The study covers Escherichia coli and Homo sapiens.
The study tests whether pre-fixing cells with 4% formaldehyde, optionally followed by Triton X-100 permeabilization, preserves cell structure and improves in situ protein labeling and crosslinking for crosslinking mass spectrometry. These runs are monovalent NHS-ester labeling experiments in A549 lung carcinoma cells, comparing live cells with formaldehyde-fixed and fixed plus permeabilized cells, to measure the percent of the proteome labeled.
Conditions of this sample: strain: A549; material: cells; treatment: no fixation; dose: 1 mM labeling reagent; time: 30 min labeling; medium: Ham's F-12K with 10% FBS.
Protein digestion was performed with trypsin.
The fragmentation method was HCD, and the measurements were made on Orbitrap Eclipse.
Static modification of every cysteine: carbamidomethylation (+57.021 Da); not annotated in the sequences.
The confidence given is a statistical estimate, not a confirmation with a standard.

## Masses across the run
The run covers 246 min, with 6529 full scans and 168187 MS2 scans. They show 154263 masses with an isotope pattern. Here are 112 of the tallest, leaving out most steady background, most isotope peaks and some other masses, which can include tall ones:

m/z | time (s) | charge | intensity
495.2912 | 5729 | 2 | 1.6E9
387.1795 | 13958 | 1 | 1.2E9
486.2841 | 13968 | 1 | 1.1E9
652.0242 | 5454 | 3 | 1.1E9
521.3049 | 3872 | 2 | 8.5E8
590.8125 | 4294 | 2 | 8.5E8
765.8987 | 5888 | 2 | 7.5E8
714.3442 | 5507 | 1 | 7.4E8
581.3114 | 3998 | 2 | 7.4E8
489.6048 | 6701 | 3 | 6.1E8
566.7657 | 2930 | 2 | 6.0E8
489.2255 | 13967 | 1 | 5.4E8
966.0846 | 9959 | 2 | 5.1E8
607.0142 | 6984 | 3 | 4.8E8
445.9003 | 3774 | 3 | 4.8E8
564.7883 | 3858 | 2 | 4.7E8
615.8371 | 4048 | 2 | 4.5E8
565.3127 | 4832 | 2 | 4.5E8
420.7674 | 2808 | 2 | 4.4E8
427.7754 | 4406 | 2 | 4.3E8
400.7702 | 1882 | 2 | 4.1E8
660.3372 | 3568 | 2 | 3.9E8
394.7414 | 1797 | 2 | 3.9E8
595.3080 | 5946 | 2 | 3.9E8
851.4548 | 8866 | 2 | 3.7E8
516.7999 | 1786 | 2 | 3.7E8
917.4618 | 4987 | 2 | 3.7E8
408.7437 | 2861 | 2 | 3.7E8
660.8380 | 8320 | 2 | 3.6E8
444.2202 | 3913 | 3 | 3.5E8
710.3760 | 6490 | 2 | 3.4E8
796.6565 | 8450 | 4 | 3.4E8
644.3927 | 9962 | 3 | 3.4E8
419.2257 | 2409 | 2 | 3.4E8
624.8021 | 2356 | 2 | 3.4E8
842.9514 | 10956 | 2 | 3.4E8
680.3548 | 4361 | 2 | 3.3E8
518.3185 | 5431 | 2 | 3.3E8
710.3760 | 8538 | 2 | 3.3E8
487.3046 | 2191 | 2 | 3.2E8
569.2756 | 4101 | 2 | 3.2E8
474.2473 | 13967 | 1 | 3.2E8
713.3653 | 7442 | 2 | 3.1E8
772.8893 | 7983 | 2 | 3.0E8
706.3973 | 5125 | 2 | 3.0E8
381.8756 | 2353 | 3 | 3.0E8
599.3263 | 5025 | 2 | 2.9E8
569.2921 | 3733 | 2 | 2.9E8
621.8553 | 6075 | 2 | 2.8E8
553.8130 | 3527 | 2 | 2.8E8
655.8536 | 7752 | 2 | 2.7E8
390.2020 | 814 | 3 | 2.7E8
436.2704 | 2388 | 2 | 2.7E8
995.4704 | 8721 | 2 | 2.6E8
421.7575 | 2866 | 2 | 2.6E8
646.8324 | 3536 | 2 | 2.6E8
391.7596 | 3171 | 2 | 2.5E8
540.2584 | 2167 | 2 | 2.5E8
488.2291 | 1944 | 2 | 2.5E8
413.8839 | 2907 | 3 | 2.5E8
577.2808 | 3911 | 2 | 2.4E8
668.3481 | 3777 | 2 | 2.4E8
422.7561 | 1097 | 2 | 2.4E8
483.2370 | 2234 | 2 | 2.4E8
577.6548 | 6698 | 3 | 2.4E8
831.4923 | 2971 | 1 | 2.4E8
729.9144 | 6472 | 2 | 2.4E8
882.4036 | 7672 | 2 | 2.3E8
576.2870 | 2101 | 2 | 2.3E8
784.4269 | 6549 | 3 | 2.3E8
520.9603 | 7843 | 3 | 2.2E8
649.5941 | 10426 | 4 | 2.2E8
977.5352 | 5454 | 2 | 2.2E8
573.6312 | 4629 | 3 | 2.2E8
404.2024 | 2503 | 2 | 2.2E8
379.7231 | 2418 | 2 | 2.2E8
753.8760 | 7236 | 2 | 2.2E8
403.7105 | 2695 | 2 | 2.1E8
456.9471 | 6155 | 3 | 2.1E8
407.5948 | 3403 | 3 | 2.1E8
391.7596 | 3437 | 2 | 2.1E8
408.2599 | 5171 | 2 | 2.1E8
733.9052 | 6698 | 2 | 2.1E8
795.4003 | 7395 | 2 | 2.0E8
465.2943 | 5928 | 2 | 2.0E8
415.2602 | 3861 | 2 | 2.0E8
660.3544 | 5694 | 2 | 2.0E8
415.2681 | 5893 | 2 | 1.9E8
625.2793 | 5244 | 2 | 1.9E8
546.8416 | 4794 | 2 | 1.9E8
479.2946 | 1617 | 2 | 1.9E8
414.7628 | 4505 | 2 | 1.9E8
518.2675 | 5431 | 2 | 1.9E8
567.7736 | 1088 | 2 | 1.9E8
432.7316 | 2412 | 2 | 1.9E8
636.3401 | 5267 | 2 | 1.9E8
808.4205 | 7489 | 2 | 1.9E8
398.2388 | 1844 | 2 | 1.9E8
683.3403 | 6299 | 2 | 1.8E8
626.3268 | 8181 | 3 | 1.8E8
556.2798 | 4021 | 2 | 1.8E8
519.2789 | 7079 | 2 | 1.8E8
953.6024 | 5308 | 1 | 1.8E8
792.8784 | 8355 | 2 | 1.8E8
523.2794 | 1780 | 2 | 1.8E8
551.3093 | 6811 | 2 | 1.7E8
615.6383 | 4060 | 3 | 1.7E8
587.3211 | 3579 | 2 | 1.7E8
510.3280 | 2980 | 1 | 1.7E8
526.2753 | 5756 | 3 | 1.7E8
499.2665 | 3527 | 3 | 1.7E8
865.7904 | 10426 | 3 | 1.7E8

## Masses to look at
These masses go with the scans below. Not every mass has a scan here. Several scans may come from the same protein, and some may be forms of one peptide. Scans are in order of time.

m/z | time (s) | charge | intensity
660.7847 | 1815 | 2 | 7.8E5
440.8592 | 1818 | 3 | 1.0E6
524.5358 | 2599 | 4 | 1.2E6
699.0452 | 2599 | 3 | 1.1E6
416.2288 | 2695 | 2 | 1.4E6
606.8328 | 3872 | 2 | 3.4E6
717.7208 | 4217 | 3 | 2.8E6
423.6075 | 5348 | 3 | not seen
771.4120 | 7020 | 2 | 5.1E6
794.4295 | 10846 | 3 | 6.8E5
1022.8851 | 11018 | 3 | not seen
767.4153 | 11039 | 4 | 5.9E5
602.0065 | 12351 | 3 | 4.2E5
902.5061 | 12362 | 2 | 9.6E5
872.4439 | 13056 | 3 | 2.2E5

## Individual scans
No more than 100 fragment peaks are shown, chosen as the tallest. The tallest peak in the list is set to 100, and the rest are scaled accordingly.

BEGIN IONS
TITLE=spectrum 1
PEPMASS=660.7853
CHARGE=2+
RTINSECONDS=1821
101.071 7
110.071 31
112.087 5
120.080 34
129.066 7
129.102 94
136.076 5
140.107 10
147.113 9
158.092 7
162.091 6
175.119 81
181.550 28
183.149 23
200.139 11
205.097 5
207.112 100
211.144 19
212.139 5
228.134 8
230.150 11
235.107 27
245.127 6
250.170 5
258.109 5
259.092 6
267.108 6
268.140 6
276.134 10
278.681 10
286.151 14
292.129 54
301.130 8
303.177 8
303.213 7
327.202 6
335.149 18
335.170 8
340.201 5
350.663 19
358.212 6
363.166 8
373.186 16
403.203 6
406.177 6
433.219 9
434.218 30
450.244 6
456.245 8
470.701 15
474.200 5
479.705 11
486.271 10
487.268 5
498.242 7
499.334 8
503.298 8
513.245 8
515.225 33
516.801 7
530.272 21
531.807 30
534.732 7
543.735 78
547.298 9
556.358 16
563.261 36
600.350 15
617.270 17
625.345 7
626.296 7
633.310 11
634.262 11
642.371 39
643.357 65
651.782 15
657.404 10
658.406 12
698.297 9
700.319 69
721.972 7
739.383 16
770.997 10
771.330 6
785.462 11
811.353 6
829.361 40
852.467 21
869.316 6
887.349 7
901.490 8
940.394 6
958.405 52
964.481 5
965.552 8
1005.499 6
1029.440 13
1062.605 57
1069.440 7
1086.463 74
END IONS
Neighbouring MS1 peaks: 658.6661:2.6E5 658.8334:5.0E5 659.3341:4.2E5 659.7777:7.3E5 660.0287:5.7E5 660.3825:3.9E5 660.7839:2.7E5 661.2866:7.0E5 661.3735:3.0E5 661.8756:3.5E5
Annotation:
207.112: a2+
175.119: y1+
543.735: y9++
1086.463: y9+
700.319: y5+
292.129: b3+
958.405: y7+
829.361: y6+
563.261: y4+
120.080: F immonium
515.225: y8++
110.071: H immonium
434.218: y3+
235.107: b2+
350.663: y5++
335.149: y2+
617.270: y10++
651.782: precursor-H2O++
470.701: y7-H2O++
1029.440: y8+
479.705: y7++
276.134: int. FGA
363.166: b4+
335.170: a4+
887.349: b8+
1069.440: y9-NH3+
101.071: int. GA-CO
129.066: int. GA
158.092: y1-NH3+
534.732: y9-H2O++
267.108: int. EH
940.394: y7-H2O+
811.353: y6-H2O+
259.092: int. EE
406.177: y6-H2O++
474.200: b5-H2O+
205.097: int. FG
258.109: int. GAE
112.087: R-NH3 immonium
Best candidate: SFGAEEHEVCR
Confidence: 0.99
Not ruled out: none
From: Antigen peptide transporter 2 (TAP2, Q03519)
Probable second peptide in the scan: MKPILLQGHER, charge 2, m/z 661.37; its peaks: y4+ 498.242, y5+ 626.296, y6+ 739.383, y7+ 852.467, y8+ 965.552, y9+ 1062.605

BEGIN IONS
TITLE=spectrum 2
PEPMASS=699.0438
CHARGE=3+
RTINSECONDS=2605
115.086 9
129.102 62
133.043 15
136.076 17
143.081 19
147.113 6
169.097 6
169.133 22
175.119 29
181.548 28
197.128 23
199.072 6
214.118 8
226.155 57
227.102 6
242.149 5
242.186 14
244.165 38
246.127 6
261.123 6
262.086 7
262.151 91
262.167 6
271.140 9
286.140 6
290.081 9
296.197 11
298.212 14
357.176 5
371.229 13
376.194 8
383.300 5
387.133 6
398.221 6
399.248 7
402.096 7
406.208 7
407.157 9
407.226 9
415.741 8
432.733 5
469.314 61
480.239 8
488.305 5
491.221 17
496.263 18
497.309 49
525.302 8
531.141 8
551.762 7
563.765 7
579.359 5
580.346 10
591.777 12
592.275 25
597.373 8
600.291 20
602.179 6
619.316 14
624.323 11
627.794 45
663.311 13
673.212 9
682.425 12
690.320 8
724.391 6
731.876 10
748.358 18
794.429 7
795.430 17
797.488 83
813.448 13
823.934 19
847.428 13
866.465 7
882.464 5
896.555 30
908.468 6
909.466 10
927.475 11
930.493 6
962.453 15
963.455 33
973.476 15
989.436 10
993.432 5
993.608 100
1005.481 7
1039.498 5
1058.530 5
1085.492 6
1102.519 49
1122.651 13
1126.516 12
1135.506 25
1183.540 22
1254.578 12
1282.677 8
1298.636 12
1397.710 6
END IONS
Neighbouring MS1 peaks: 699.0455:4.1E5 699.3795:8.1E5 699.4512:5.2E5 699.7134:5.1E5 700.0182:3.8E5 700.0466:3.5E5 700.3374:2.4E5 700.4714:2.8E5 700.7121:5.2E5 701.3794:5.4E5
Annotation:
993.608: y9+
797.488: y7+
129.102: y1-H2O+
469.314: y4+
226.155: y2-H2O+
497.309: y9++
1102.519: b9+
244.165: y2+
896.555: y8+
600.291: b10++
795.430: b7-H2O+
133.043: C(cam) immonium
973.476: b8+
242.186: b2+
371.229: b3+
1122.651: y10+
813.448: b7+
591.777: b10-NH3++
1298.636: b11+
296.197: int. PVV
927.475: y16++
580.346: b5-H2O+
407.226: b7++
1282.677: y11+
525.302: int. PVVTQ
597.373: y5+
551.762: b9++
399.248: y7++
387.133: int. CEP
1397.710: b12+
1085.492: b9-NH3+
398.221: b7-H2O++
147.113: y1+
488.305: y9-H2O++
357.176: int. ELN
Best candidate: IKELNNTCEPVVTQPKPK
Confidence: 0.99
Not ruled out: none
From: Heat shock protein 105 kDa (HSPH1, Q92598)

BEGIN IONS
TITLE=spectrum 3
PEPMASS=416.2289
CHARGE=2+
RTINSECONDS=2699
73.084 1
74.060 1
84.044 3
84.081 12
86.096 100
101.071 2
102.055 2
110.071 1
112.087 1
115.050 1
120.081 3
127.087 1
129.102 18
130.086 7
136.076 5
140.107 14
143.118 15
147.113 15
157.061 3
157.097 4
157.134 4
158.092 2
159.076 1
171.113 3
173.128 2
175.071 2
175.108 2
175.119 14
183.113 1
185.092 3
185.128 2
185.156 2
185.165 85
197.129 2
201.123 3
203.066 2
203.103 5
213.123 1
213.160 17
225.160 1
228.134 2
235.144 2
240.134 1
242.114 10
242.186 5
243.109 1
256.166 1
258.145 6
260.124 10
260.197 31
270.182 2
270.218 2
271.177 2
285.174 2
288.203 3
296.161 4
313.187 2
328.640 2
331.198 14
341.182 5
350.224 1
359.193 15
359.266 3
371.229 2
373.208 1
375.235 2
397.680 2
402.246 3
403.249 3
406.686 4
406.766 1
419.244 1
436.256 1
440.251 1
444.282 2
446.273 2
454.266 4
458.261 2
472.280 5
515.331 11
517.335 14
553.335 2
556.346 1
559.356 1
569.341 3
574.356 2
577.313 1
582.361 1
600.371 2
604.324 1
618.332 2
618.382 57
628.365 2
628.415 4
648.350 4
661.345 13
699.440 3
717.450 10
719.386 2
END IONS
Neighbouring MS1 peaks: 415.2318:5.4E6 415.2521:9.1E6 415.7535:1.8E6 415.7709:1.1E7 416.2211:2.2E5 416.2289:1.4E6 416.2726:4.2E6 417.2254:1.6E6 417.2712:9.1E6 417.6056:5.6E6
Annotation:
86.096: L/I immonium
143.118: a2+
175.119: y1+
661.345: y6+
171.113: b2+
84.044: Q-NH3 immonium
158.092: y1-NH3+
228.134: b3+
101.071: Q immonium
419.244: y3+
604.324: y5+
112.087: R-NH3 immonium
243.109: int. GGQ
Best candidate: GLGGQLMR
Confidence: 0.85
Not ruled out: none
From: Tubulin-specific chaperone D (TBCD, Q9BTW9)
Probable second peptide in the scan: LAAMASIR, charge 2, m/z 416.74; its peaks: b2+ 185.128, b3+ 256.166, y2+ 288.203, y3+ 375.235, y4+ 446.273, y5+ 577.313, y6+ 648.350, y7+ 719.386

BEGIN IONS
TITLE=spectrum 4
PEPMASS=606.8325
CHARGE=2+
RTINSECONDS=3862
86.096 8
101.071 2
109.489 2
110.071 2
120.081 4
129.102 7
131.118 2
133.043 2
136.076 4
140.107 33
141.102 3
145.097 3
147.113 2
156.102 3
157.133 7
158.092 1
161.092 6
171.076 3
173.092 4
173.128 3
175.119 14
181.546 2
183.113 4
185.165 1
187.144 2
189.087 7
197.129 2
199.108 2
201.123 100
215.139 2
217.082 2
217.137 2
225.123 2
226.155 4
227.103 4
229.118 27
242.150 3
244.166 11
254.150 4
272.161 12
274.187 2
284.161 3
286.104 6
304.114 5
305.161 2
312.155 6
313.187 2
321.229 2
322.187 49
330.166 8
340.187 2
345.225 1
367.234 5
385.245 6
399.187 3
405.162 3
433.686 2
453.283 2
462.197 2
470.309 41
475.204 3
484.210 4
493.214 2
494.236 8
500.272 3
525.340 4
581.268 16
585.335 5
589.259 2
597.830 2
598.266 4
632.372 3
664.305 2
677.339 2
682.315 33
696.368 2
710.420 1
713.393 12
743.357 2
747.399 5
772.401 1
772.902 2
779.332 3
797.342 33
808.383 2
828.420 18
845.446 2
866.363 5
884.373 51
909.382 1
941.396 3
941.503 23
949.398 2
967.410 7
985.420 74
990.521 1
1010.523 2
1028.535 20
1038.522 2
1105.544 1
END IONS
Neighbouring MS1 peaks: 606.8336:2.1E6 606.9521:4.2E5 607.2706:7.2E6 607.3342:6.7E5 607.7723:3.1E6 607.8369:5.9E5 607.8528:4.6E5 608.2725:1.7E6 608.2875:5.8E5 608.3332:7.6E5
Annotation:
470.309: y4+
941.503: y8+
1028.535: y9+
828.420: y7+
175.119: y1+
713.393: y6+
272.161: b2+
244.166: a2+
86.096: L/I immonium
157.133: a1+
385.245: b3+
312.155: int. DPV
367.234: b3-H2O+
585.335: y5+
254.150: b2-H2O+
500.272: b4+
274.187: y2+
743.357: b6+
1010.523: y9-H2O+
696.368: y6-NH3+
597.830: precursor-H2O++
101.071: Q immonium
453.283: y4-NH3+
158.092: y1-NH3+
Best candidate: K(+56.03)SLDQDPVVR
Confidence: 0.90
Not ruled out: none
From: Heat shock protein 105 kDa (HSPH1, Q92598)

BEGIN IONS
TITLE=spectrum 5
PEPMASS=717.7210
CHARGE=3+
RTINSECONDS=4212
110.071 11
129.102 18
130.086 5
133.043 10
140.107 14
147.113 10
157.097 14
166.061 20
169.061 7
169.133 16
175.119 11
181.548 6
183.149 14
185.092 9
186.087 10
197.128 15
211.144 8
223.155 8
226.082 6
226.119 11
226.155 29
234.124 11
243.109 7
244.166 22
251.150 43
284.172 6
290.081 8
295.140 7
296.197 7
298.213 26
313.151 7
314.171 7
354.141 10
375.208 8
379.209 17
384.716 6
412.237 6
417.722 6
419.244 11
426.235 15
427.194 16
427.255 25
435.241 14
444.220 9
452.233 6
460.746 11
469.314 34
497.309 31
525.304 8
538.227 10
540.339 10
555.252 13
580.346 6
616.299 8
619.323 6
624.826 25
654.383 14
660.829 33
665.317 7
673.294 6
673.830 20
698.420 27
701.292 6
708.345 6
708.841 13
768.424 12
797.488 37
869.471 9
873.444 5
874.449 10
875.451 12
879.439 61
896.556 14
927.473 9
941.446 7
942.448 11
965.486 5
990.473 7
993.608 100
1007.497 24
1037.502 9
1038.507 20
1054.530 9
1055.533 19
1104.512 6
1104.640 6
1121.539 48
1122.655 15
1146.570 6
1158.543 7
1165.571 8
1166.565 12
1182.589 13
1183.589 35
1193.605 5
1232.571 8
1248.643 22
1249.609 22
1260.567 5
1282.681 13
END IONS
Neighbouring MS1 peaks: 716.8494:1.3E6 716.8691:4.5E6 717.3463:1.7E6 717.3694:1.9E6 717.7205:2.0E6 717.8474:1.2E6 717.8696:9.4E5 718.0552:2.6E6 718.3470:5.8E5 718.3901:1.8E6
Annotation:
993.608: y9+
797.488: y7+
469.314: y4+
497.309: y9++
226.155: y2-H2O+
698.420: y6+
298.213: b2+
427.255: b3+
244.166: y2+
129.102: y1-H2O+
1122.655: y10+
426.235: b7-H2O++
896.556: y8+
435.241: b7++
654.383: b5+
1282.681: y11+
768.424: b6+
147.113: y1+
133.043: C(cam) immonium
540.339: b4+
927.473: y16++
869.471: b7+
525.304: int. PVVTQ
296.197: int. PVV
1158.543: b9+
1104.640: y10-H2O+
580.346: y5-NH3+
384.716: b6++
130.086: y1-NH3+
Best candidate: IK(+56.03)ELNNTCEPVVTQPKPK
Confidence: 0.40
Not ruled out: none
From: Heat shock protein 105 kDa (HSPH1, Q92598), if the peptide is right

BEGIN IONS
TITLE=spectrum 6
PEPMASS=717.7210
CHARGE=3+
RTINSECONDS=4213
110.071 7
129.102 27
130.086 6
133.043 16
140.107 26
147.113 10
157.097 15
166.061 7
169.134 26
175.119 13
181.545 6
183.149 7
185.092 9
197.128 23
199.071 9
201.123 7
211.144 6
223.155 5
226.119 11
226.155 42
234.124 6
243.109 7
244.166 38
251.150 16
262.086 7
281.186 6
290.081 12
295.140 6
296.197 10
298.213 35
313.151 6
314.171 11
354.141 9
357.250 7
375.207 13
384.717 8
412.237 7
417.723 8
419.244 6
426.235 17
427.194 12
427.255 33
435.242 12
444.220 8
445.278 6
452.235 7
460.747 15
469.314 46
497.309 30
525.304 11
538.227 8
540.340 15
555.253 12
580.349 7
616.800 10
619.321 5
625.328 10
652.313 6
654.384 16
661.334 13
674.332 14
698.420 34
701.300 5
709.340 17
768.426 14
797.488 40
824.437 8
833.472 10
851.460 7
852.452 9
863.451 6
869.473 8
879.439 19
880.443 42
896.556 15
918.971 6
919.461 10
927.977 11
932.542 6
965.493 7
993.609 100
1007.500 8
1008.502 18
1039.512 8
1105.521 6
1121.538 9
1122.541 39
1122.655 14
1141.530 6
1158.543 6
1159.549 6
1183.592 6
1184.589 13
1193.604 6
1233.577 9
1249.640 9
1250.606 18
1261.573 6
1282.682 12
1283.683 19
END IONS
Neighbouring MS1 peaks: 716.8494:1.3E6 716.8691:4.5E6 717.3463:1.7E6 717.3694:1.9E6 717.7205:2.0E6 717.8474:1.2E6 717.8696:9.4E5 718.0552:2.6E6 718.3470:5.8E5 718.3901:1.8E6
Annotation: none made
Best candidate: no reliable match

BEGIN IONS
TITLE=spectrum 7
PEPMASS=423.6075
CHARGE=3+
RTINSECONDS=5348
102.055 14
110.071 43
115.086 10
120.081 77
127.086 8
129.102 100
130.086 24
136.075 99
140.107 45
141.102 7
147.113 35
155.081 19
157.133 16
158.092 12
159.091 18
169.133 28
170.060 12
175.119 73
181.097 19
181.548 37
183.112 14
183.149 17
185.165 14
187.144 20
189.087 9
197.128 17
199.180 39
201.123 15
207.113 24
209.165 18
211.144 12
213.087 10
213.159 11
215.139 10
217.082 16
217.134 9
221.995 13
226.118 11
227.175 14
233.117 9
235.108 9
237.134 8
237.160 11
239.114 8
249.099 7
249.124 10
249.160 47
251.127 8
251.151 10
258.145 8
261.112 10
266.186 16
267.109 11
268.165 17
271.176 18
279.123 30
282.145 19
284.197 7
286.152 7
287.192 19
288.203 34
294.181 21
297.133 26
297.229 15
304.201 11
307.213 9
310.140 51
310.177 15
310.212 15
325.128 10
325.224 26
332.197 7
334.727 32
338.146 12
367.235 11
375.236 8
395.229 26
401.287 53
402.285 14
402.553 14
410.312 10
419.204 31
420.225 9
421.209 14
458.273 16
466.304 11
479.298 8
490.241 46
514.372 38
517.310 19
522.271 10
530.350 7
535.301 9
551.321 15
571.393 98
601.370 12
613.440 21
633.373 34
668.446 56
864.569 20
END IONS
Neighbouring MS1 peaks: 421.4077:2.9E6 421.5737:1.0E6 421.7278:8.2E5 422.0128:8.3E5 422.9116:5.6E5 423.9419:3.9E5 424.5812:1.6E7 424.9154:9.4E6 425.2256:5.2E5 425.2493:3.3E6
Annotation:
136.075: Y immonium
571.393: y5+
175.119: y1+
668.446: y6+
401.287: y3+
249.160: a2+
514.372: y4+
288.203: y2+
334.727: y6++
325.224: int. KPV
294.181: int. PVP
864.569: y8+
271.176: y2-NH3+
268.165: int. PGL
158.092: y1-NH3+
601.370: b5+
367.235: int. VPGL
284.197: int. GLL
Best candidate: YIKPVPGLLLR
Confidence: 0.99
Not ruled out: none
From: PDZ domain-containing protein 8 (PDZD8, Q8NEN9)

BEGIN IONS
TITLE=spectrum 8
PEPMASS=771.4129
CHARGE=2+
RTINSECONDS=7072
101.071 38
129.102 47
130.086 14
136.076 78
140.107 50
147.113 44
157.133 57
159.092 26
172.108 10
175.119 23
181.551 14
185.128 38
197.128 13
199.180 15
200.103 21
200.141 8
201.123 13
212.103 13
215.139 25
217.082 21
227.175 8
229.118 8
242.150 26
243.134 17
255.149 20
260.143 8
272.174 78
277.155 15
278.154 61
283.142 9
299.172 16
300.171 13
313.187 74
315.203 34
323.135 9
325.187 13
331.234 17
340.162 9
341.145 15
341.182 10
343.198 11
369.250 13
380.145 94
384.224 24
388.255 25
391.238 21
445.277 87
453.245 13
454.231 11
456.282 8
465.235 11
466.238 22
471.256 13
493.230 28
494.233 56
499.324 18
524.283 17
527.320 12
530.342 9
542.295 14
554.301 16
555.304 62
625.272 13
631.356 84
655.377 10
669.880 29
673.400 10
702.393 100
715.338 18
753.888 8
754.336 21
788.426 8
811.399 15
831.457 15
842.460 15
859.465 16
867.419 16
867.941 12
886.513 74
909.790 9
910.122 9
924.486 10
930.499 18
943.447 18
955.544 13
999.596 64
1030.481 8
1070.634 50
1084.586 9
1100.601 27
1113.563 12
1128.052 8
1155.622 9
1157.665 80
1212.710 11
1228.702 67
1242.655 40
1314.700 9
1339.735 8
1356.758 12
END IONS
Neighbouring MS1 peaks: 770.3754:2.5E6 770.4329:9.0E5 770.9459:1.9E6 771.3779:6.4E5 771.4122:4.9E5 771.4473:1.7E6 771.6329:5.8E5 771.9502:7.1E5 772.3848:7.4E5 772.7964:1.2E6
Annotation:
272.174: a2+
129.102: y1-H2O+
147.113: y1+
1242.655: y11+
315.203: y3+
159.092: W immonium
499.324: y4+
842.460: y7+
811.399: b7-H2O+
130.086: y1-NH3+
300.171: b2+
955.544: y8+
201.123: y2-NH3+
1084.586: y9+
1155.622: y10+
Best candidate: WLSAEIEDVK(+56.03)PAK
Confidence: 0.40
Not ruled out: none
From: NADH dehydrogenase [ubiquinone] 1 alpha subcomplex subunit 9, mitochondrial (NDUFA9, Q16795), if the peptide is right

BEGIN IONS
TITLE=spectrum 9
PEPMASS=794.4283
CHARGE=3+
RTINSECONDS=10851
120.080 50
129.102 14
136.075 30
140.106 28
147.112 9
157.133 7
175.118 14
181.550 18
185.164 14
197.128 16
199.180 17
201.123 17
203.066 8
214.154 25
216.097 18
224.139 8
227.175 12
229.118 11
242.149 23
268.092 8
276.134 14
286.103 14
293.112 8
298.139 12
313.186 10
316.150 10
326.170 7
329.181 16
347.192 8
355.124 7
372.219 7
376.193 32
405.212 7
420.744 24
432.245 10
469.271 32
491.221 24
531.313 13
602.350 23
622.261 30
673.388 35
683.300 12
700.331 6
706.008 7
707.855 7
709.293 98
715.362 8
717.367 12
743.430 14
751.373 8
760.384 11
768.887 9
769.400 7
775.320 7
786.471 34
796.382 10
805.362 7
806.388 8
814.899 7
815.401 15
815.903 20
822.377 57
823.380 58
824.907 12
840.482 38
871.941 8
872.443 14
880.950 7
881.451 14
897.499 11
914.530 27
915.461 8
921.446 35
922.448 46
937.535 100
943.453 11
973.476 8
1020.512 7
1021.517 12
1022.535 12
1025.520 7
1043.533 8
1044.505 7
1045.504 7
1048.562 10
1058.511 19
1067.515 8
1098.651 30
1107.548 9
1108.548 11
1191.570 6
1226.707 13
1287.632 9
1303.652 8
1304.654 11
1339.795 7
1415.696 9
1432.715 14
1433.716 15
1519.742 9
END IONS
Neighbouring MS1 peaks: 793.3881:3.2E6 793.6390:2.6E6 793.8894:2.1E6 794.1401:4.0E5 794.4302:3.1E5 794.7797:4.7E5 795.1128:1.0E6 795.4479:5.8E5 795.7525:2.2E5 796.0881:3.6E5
Annotation:
937.535: y9+
120.080: F immonium
840.482: y8+
469.271: y9++
420.744: y8++
199.180: a2+
743.430: y7+
129.102: y1-H2O+
227.175: b2+
432.245: y4+
1048.562: y10-NH3+
147.112: y1+
326.170: int. PID
372.219: y7++
Best candidate: LLPIDGANDLFFQPPPLTPTSK
Confidence: 0.90
Not ruled out: none
From: Protein O-GlcNAcase (OGA, O60502)
Probable second peptide in the scan: QLYEEEIRELQSQISDTSVVLSMDNSR, charge 4, m/z 793.14; its peaks: y1+ 175.118, b2+ 242.149, y3+ 376.193, b3+ 405.212, y4+ 491.221, y5+ 622.261, y6+ 709.293, y7+ 822.377, y8+ 921.446, y9+ 1020.512, y10+ 1107.548, b10+ 1303.652

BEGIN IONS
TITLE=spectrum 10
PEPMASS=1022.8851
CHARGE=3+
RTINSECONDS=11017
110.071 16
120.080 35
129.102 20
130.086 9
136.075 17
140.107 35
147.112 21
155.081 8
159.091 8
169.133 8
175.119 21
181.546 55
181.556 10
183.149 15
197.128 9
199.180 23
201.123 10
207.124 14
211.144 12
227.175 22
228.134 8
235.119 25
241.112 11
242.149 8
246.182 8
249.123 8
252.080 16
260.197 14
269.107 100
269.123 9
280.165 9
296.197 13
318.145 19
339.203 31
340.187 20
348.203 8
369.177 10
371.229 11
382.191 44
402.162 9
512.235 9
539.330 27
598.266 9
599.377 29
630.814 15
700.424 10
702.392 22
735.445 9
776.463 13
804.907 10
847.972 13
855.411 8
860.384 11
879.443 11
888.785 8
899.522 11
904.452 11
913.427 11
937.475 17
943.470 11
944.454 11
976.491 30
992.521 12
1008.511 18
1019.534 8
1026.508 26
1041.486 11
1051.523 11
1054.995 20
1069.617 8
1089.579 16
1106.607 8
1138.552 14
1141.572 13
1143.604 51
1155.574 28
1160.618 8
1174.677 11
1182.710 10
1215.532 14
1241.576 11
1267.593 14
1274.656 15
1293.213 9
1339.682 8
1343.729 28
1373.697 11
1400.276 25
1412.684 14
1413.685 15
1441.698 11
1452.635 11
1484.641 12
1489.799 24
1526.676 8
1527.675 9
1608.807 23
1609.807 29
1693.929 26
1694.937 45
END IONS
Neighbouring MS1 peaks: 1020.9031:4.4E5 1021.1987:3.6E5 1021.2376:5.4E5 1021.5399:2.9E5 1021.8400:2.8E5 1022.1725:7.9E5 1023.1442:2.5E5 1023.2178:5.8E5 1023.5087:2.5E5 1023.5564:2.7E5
Annotation:
269.107: b2+
1694.937: y16+ iso1
382.191: b3+
599.377: y5+
1026.508: b8+
1693.929: y16+
147.112: y1+
340.187: int. PLE
129.102: y1-H2O+
110.071: H immonium
1274.656: b23-NH3++
630.814: b10++
260.197: y2+
241.112: a2+
913.427: b7+
371.229: y3-H2O+
1373.697: b11+
899.522: y8+
1182.710: y11+
700.424: y6+
598.266: b5+
130.086: y1-NH3+
512.235: int. PGLED
1069.617: y10+
348.203: int. LPH
Best candidate: MHITDMK(+56.03)LPHLPGLEDLGIQATPLELK
Confidence: 0.85
Not ruled out: none
From: NADH dehydrogenase [ubiquinone] 1 alpha subcomplex subunit 9, mitochondrial (NDUFA9, Q16795)

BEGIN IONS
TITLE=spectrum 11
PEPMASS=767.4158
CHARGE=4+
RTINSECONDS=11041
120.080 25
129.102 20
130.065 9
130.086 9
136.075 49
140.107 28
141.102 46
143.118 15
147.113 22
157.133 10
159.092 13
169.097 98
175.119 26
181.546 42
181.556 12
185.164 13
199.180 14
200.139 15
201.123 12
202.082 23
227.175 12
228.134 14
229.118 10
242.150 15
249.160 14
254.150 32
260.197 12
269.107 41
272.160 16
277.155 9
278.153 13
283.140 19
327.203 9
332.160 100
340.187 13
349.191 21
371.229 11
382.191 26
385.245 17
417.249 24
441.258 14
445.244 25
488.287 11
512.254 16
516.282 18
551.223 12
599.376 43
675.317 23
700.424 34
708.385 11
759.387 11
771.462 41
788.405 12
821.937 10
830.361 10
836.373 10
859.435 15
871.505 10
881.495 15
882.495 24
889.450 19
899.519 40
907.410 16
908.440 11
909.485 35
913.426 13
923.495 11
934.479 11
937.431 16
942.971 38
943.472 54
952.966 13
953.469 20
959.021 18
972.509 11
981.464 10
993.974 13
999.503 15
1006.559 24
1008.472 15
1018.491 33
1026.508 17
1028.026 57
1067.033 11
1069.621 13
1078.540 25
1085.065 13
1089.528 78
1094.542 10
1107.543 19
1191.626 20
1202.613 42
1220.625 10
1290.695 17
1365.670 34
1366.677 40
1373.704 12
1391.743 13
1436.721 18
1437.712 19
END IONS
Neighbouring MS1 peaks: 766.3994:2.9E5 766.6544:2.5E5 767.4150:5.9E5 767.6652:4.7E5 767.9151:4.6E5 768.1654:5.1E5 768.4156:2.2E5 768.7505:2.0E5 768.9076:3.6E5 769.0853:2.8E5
Same neutral mass as scan 10, at another charge and at about the same time. The peaks in common include that scan's b8+, b11+, y1+, y2+, y5+, y6+, y8+ and y10+.
Annotation:
1028.026: b18++
943.472: b16++ iso1
599.376: y5+
269.107: b2+
771.462: y7+
899.519: y8+
942.971: b16++
700.424: y6+
382.191: b3+
882.495: y8-NH3+
147.113: y1+
129.102: y1-H2O+
1026.508: b8+
441.258: y8-H2O++
913.426: b7+
1069.621: y10+
340.187: int. PLE
260.197: y2+
1373.704: b11+
371.229: y3-H2O+
130.086: y1-NH3+
Best candidate: MHITDMK(+56.03)LPHLPGLEDLGIQATPLELK
Confidence: 0.85
Not ruled out: none
From: NADH dehydrogenase [ubiquinone] 1 alpha subcomplex subunit 9, mitochondrial (NDUFA9, Q16795)

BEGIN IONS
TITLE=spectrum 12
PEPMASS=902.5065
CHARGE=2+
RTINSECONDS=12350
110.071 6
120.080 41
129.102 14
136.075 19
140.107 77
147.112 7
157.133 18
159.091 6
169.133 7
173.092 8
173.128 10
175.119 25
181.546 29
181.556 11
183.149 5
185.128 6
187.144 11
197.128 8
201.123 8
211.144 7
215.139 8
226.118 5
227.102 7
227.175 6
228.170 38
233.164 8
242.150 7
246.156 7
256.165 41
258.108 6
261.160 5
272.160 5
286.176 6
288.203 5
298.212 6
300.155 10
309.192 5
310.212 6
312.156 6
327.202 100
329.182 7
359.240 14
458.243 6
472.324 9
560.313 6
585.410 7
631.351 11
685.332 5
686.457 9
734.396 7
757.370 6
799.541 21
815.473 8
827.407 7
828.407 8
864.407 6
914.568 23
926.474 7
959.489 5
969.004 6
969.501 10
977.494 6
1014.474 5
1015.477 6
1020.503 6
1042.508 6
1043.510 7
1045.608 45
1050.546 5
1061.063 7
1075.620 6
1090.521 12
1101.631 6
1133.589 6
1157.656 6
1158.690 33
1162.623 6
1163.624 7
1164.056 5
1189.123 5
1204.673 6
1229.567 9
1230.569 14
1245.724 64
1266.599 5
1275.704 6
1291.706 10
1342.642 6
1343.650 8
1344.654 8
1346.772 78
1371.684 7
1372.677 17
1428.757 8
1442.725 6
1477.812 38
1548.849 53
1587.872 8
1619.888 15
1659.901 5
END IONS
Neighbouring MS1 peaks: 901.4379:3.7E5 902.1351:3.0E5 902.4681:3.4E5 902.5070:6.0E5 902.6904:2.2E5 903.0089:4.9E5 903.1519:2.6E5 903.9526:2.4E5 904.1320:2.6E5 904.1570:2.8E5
Annotation:
327.202: b3+
1346.772: y12+
1245.724: y11+
1548.849: y14+
1045.608: y9+
256.165: b2+
1477.812: y13+
228.170: a2+
1158.690: y10+
175.119: y1+
914.568: y8+
799.541: y7+
157.133: a1+
1619.888: y15+
359.240: y3+
187.144: int. LT-CO
173.128: int. SL-CO
686.457: y6+
472.324: y4+
1428.757: b13-NH3+
201.123: int. SL
197.128: int. LT-H2O
215.139: int. LT
585.410: y5+
246.156: y2+
458.243: b4+
298.212: int. LLA
185.128: int. LA
227.175: int. LL
309.192: b3-H2O+
Best candidate: K(+56.03)AAMTSLMDLTLLLAR
Confidence: 0.85
Not ruled out: none
From: Tubulin-specific chaperone D (TBCD, Q9BTW9)

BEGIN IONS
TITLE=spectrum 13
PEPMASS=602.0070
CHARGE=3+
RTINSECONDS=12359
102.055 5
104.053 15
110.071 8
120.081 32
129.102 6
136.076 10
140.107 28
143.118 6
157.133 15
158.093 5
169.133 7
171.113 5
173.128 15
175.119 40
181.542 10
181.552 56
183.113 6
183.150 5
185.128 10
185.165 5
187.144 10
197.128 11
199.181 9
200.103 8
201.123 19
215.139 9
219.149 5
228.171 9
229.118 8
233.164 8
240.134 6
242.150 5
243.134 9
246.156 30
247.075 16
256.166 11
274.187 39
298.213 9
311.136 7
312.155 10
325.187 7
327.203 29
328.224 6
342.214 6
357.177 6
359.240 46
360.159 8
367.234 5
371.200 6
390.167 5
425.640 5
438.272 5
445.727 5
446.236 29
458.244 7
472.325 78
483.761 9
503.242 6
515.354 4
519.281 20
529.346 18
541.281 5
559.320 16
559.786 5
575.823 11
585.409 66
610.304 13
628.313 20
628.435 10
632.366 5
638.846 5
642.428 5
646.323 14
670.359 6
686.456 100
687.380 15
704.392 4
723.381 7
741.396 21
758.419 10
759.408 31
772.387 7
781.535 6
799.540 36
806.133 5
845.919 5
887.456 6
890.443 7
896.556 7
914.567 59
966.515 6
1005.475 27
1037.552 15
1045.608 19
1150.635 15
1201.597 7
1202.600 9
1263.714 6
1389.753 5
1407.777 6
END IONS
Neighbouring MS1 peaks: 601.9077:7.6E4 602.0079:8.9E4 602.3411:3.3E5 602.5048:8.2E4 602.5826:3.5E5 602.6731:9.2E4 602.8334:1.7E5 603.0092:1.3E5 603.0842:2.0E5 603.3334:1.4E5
Same neutral mass as scan 12, in a different charge state and at about the same time. A modification may sit on another residue here, which would move the fragments between the two sites. Recurring here: that scan's y2+, y3+, y4+, y5+, y6+, y7+, y8+ and y9+.
Annotation:
686.456: y6+
472.325: y4+
585.409: y5+
914.567: y8+
359.240: y3+
175.119: y1+
799.540: y7+
759.408: b7+
246.156: y2+
327.203: b3+
1005.475: b9+
741.396: b7-H2O+
628.313: b6-H2O+
201.123: int. SL
1045.608: y9+
247.075: int. MD
104.053: M immonium
173.128: int. SL-CO
157.133: a1+
646.323: b6+
610.304: b11++
256.166: b2+
197.128: int. LT-H2O
187.144: int. LT-CO
185.128: b1+
1202.600: b11-H2O+ iso1
298.213: int. LLA
228.171: a2+
215.139: int. LT
229.118: int. DL
360.159: int. LMD
1201.597: b11-H2O+
458.244: b4+
890.443: b8+
896.556: y8-H2O+
781.535: y7-H2O+
342.214: y3-NH3+
503.242: b9++
328.224: int. LTL
183.113: int. SL-H2O
371.200: b7-H2O++
445.727: b8++
559.786: b10++
158.093: y1-NH3+
541.281: b5-H2O+
Best candidate: (+56.03)-KAAMTSLMDLTLLLAR
Confidence: 0.75
Not ruled out: K(+56.03)AAMTSLMDLTLLLAR [0.05]
Too few site-determining ions to place the modification firmly.
From: Tubulin-specific chaperone D (TBCD, Q9BTW9), if the peptide is right

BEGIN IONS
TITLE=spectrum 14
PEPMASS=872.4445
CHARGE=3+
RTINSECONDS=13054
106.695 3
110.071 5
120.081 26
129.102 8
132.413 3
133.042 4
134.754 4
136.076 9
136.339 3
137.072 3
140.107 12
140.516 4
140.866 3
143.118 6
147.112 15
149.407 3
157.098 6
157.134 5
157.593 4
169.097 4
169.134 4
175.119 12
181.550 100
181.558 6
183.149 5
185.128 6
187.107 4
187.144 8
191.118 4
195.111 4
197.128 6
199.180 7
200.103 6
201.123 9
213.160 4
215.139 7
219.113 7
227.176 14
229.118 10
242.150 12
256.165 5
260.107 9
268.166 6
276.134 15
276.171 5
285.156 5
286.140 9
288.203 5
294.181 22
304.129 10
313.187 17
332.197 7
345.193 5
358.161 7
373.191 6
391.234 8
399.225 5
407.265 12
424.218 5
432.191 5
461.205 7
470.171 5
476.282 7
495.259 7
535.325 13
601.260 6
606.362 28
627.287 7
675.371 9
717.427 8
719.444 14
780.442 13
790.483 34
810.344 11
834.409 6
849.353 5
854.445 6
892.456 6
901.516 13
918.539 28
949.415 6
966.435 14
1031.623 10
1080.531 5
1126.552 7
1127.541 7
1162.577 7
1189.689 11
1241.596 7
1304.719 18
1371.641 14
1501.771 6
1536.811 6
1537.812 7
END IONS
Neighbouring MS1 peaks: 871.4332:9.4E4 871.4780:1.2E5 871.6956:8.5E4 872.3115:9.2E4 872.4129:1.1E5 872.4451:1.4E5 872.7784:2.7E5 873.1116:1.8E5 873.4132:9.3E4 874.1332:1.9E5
Annotation:
790.483: y7+
918.539: y8+
606.362: y5+
120.081: F immonium
294.181: y2+
1304.719: y12+
313.187: int. LQA
147.112: y1+
719.444: y6+
966.435: b9+
901.516: y8-NH3+
535.325: y4+
407.265: y3+
1189.689: y11+
810.344: b7+
1031.623: y9+
304.129: b3-H2O+
129.102: y1-H2O+
1537.812: y14+ iso1
461.205: int. ITMD
1536.811: y14+
949.415: b9-NH3+
268.166: y4++
256.165: int. ALA
276.171: y2-H2O+
849.353: b8-H2O+
285.156: int. QGV
432.191: b4-H2O+
Best candidate: SSFQTMQGVITMDGTLQALAQIFK
Confidence: 0.99
Not ruled out: none
From: Tubulin-specific chaperone D (TBCD, Q9BTW9)

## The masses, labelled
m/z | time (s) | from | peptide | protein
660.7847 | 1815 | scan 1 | SFGAEEHEVCR | TAP2
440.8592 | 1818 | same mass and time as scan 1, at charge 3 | SFGAEEHEVCR | TAP2
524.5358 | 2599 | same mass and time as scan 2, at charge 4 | IKELNNTCEPVVTQPKPK | HSPH1
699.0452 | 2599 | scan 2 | IKELNNTCEPVVTQPKPK | HSPH1
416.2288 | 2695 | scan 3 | GLGGQLMR | TBCD
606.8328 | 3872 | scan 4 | K(+56.03)SLDQDPVVR | HSPH1
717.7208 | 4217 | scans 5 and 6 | IK(+56.03)ELNNTCEPVVTQPKPK (only a guess) | HSPH1, if the peptide is right
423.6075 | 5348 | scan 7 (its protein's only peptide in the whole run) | YIKPVPGLLLR | PDZD8 (rests on one peptide)
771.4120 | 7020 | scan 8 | WLSAEIEDVK(+56.03)PAK (only a guess) | NDUFA9, if the peptide is right
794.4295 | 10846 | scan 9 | LLPIDGANDLFFQPPPLTPTSK | OGA
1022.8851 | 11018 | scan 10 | MHITDMK(+56.03)LPHLPGLEDLGIQATPLELK | NDUFA9
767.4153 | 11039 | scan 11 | MHITDMK(+56.03)LPHLPGLEDLGIQATPLELK | NDUFA9
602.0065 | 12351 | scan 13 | (+56.03)-KAAMTSLMDLTLLLAR (uncertain) | TBCD, if the peptide is right
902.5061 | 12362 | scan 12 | K(+56.03)AAMTSLMDLTLLLAR | TBCD
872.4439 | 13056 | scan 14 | SSFQTMQGVITMDGTLQALAQIFK | TBCD

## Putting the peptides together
- Scans 2 and 4: 2 peptides of Heat shock protein 105 kDa (HSPH1, Q92598). These scans cover residues 772-781 and 789-806 of its 858 residues. Scan 5 may belong here too.
- Scans 3, 12 and 14: 3 peptides of Tubulin-specific chaperone D (TBCD, Q9BTW9). These scans cover residues 239-262, 670-677 and 873-888 of its 1192 residues. Scan 13 may belong here too.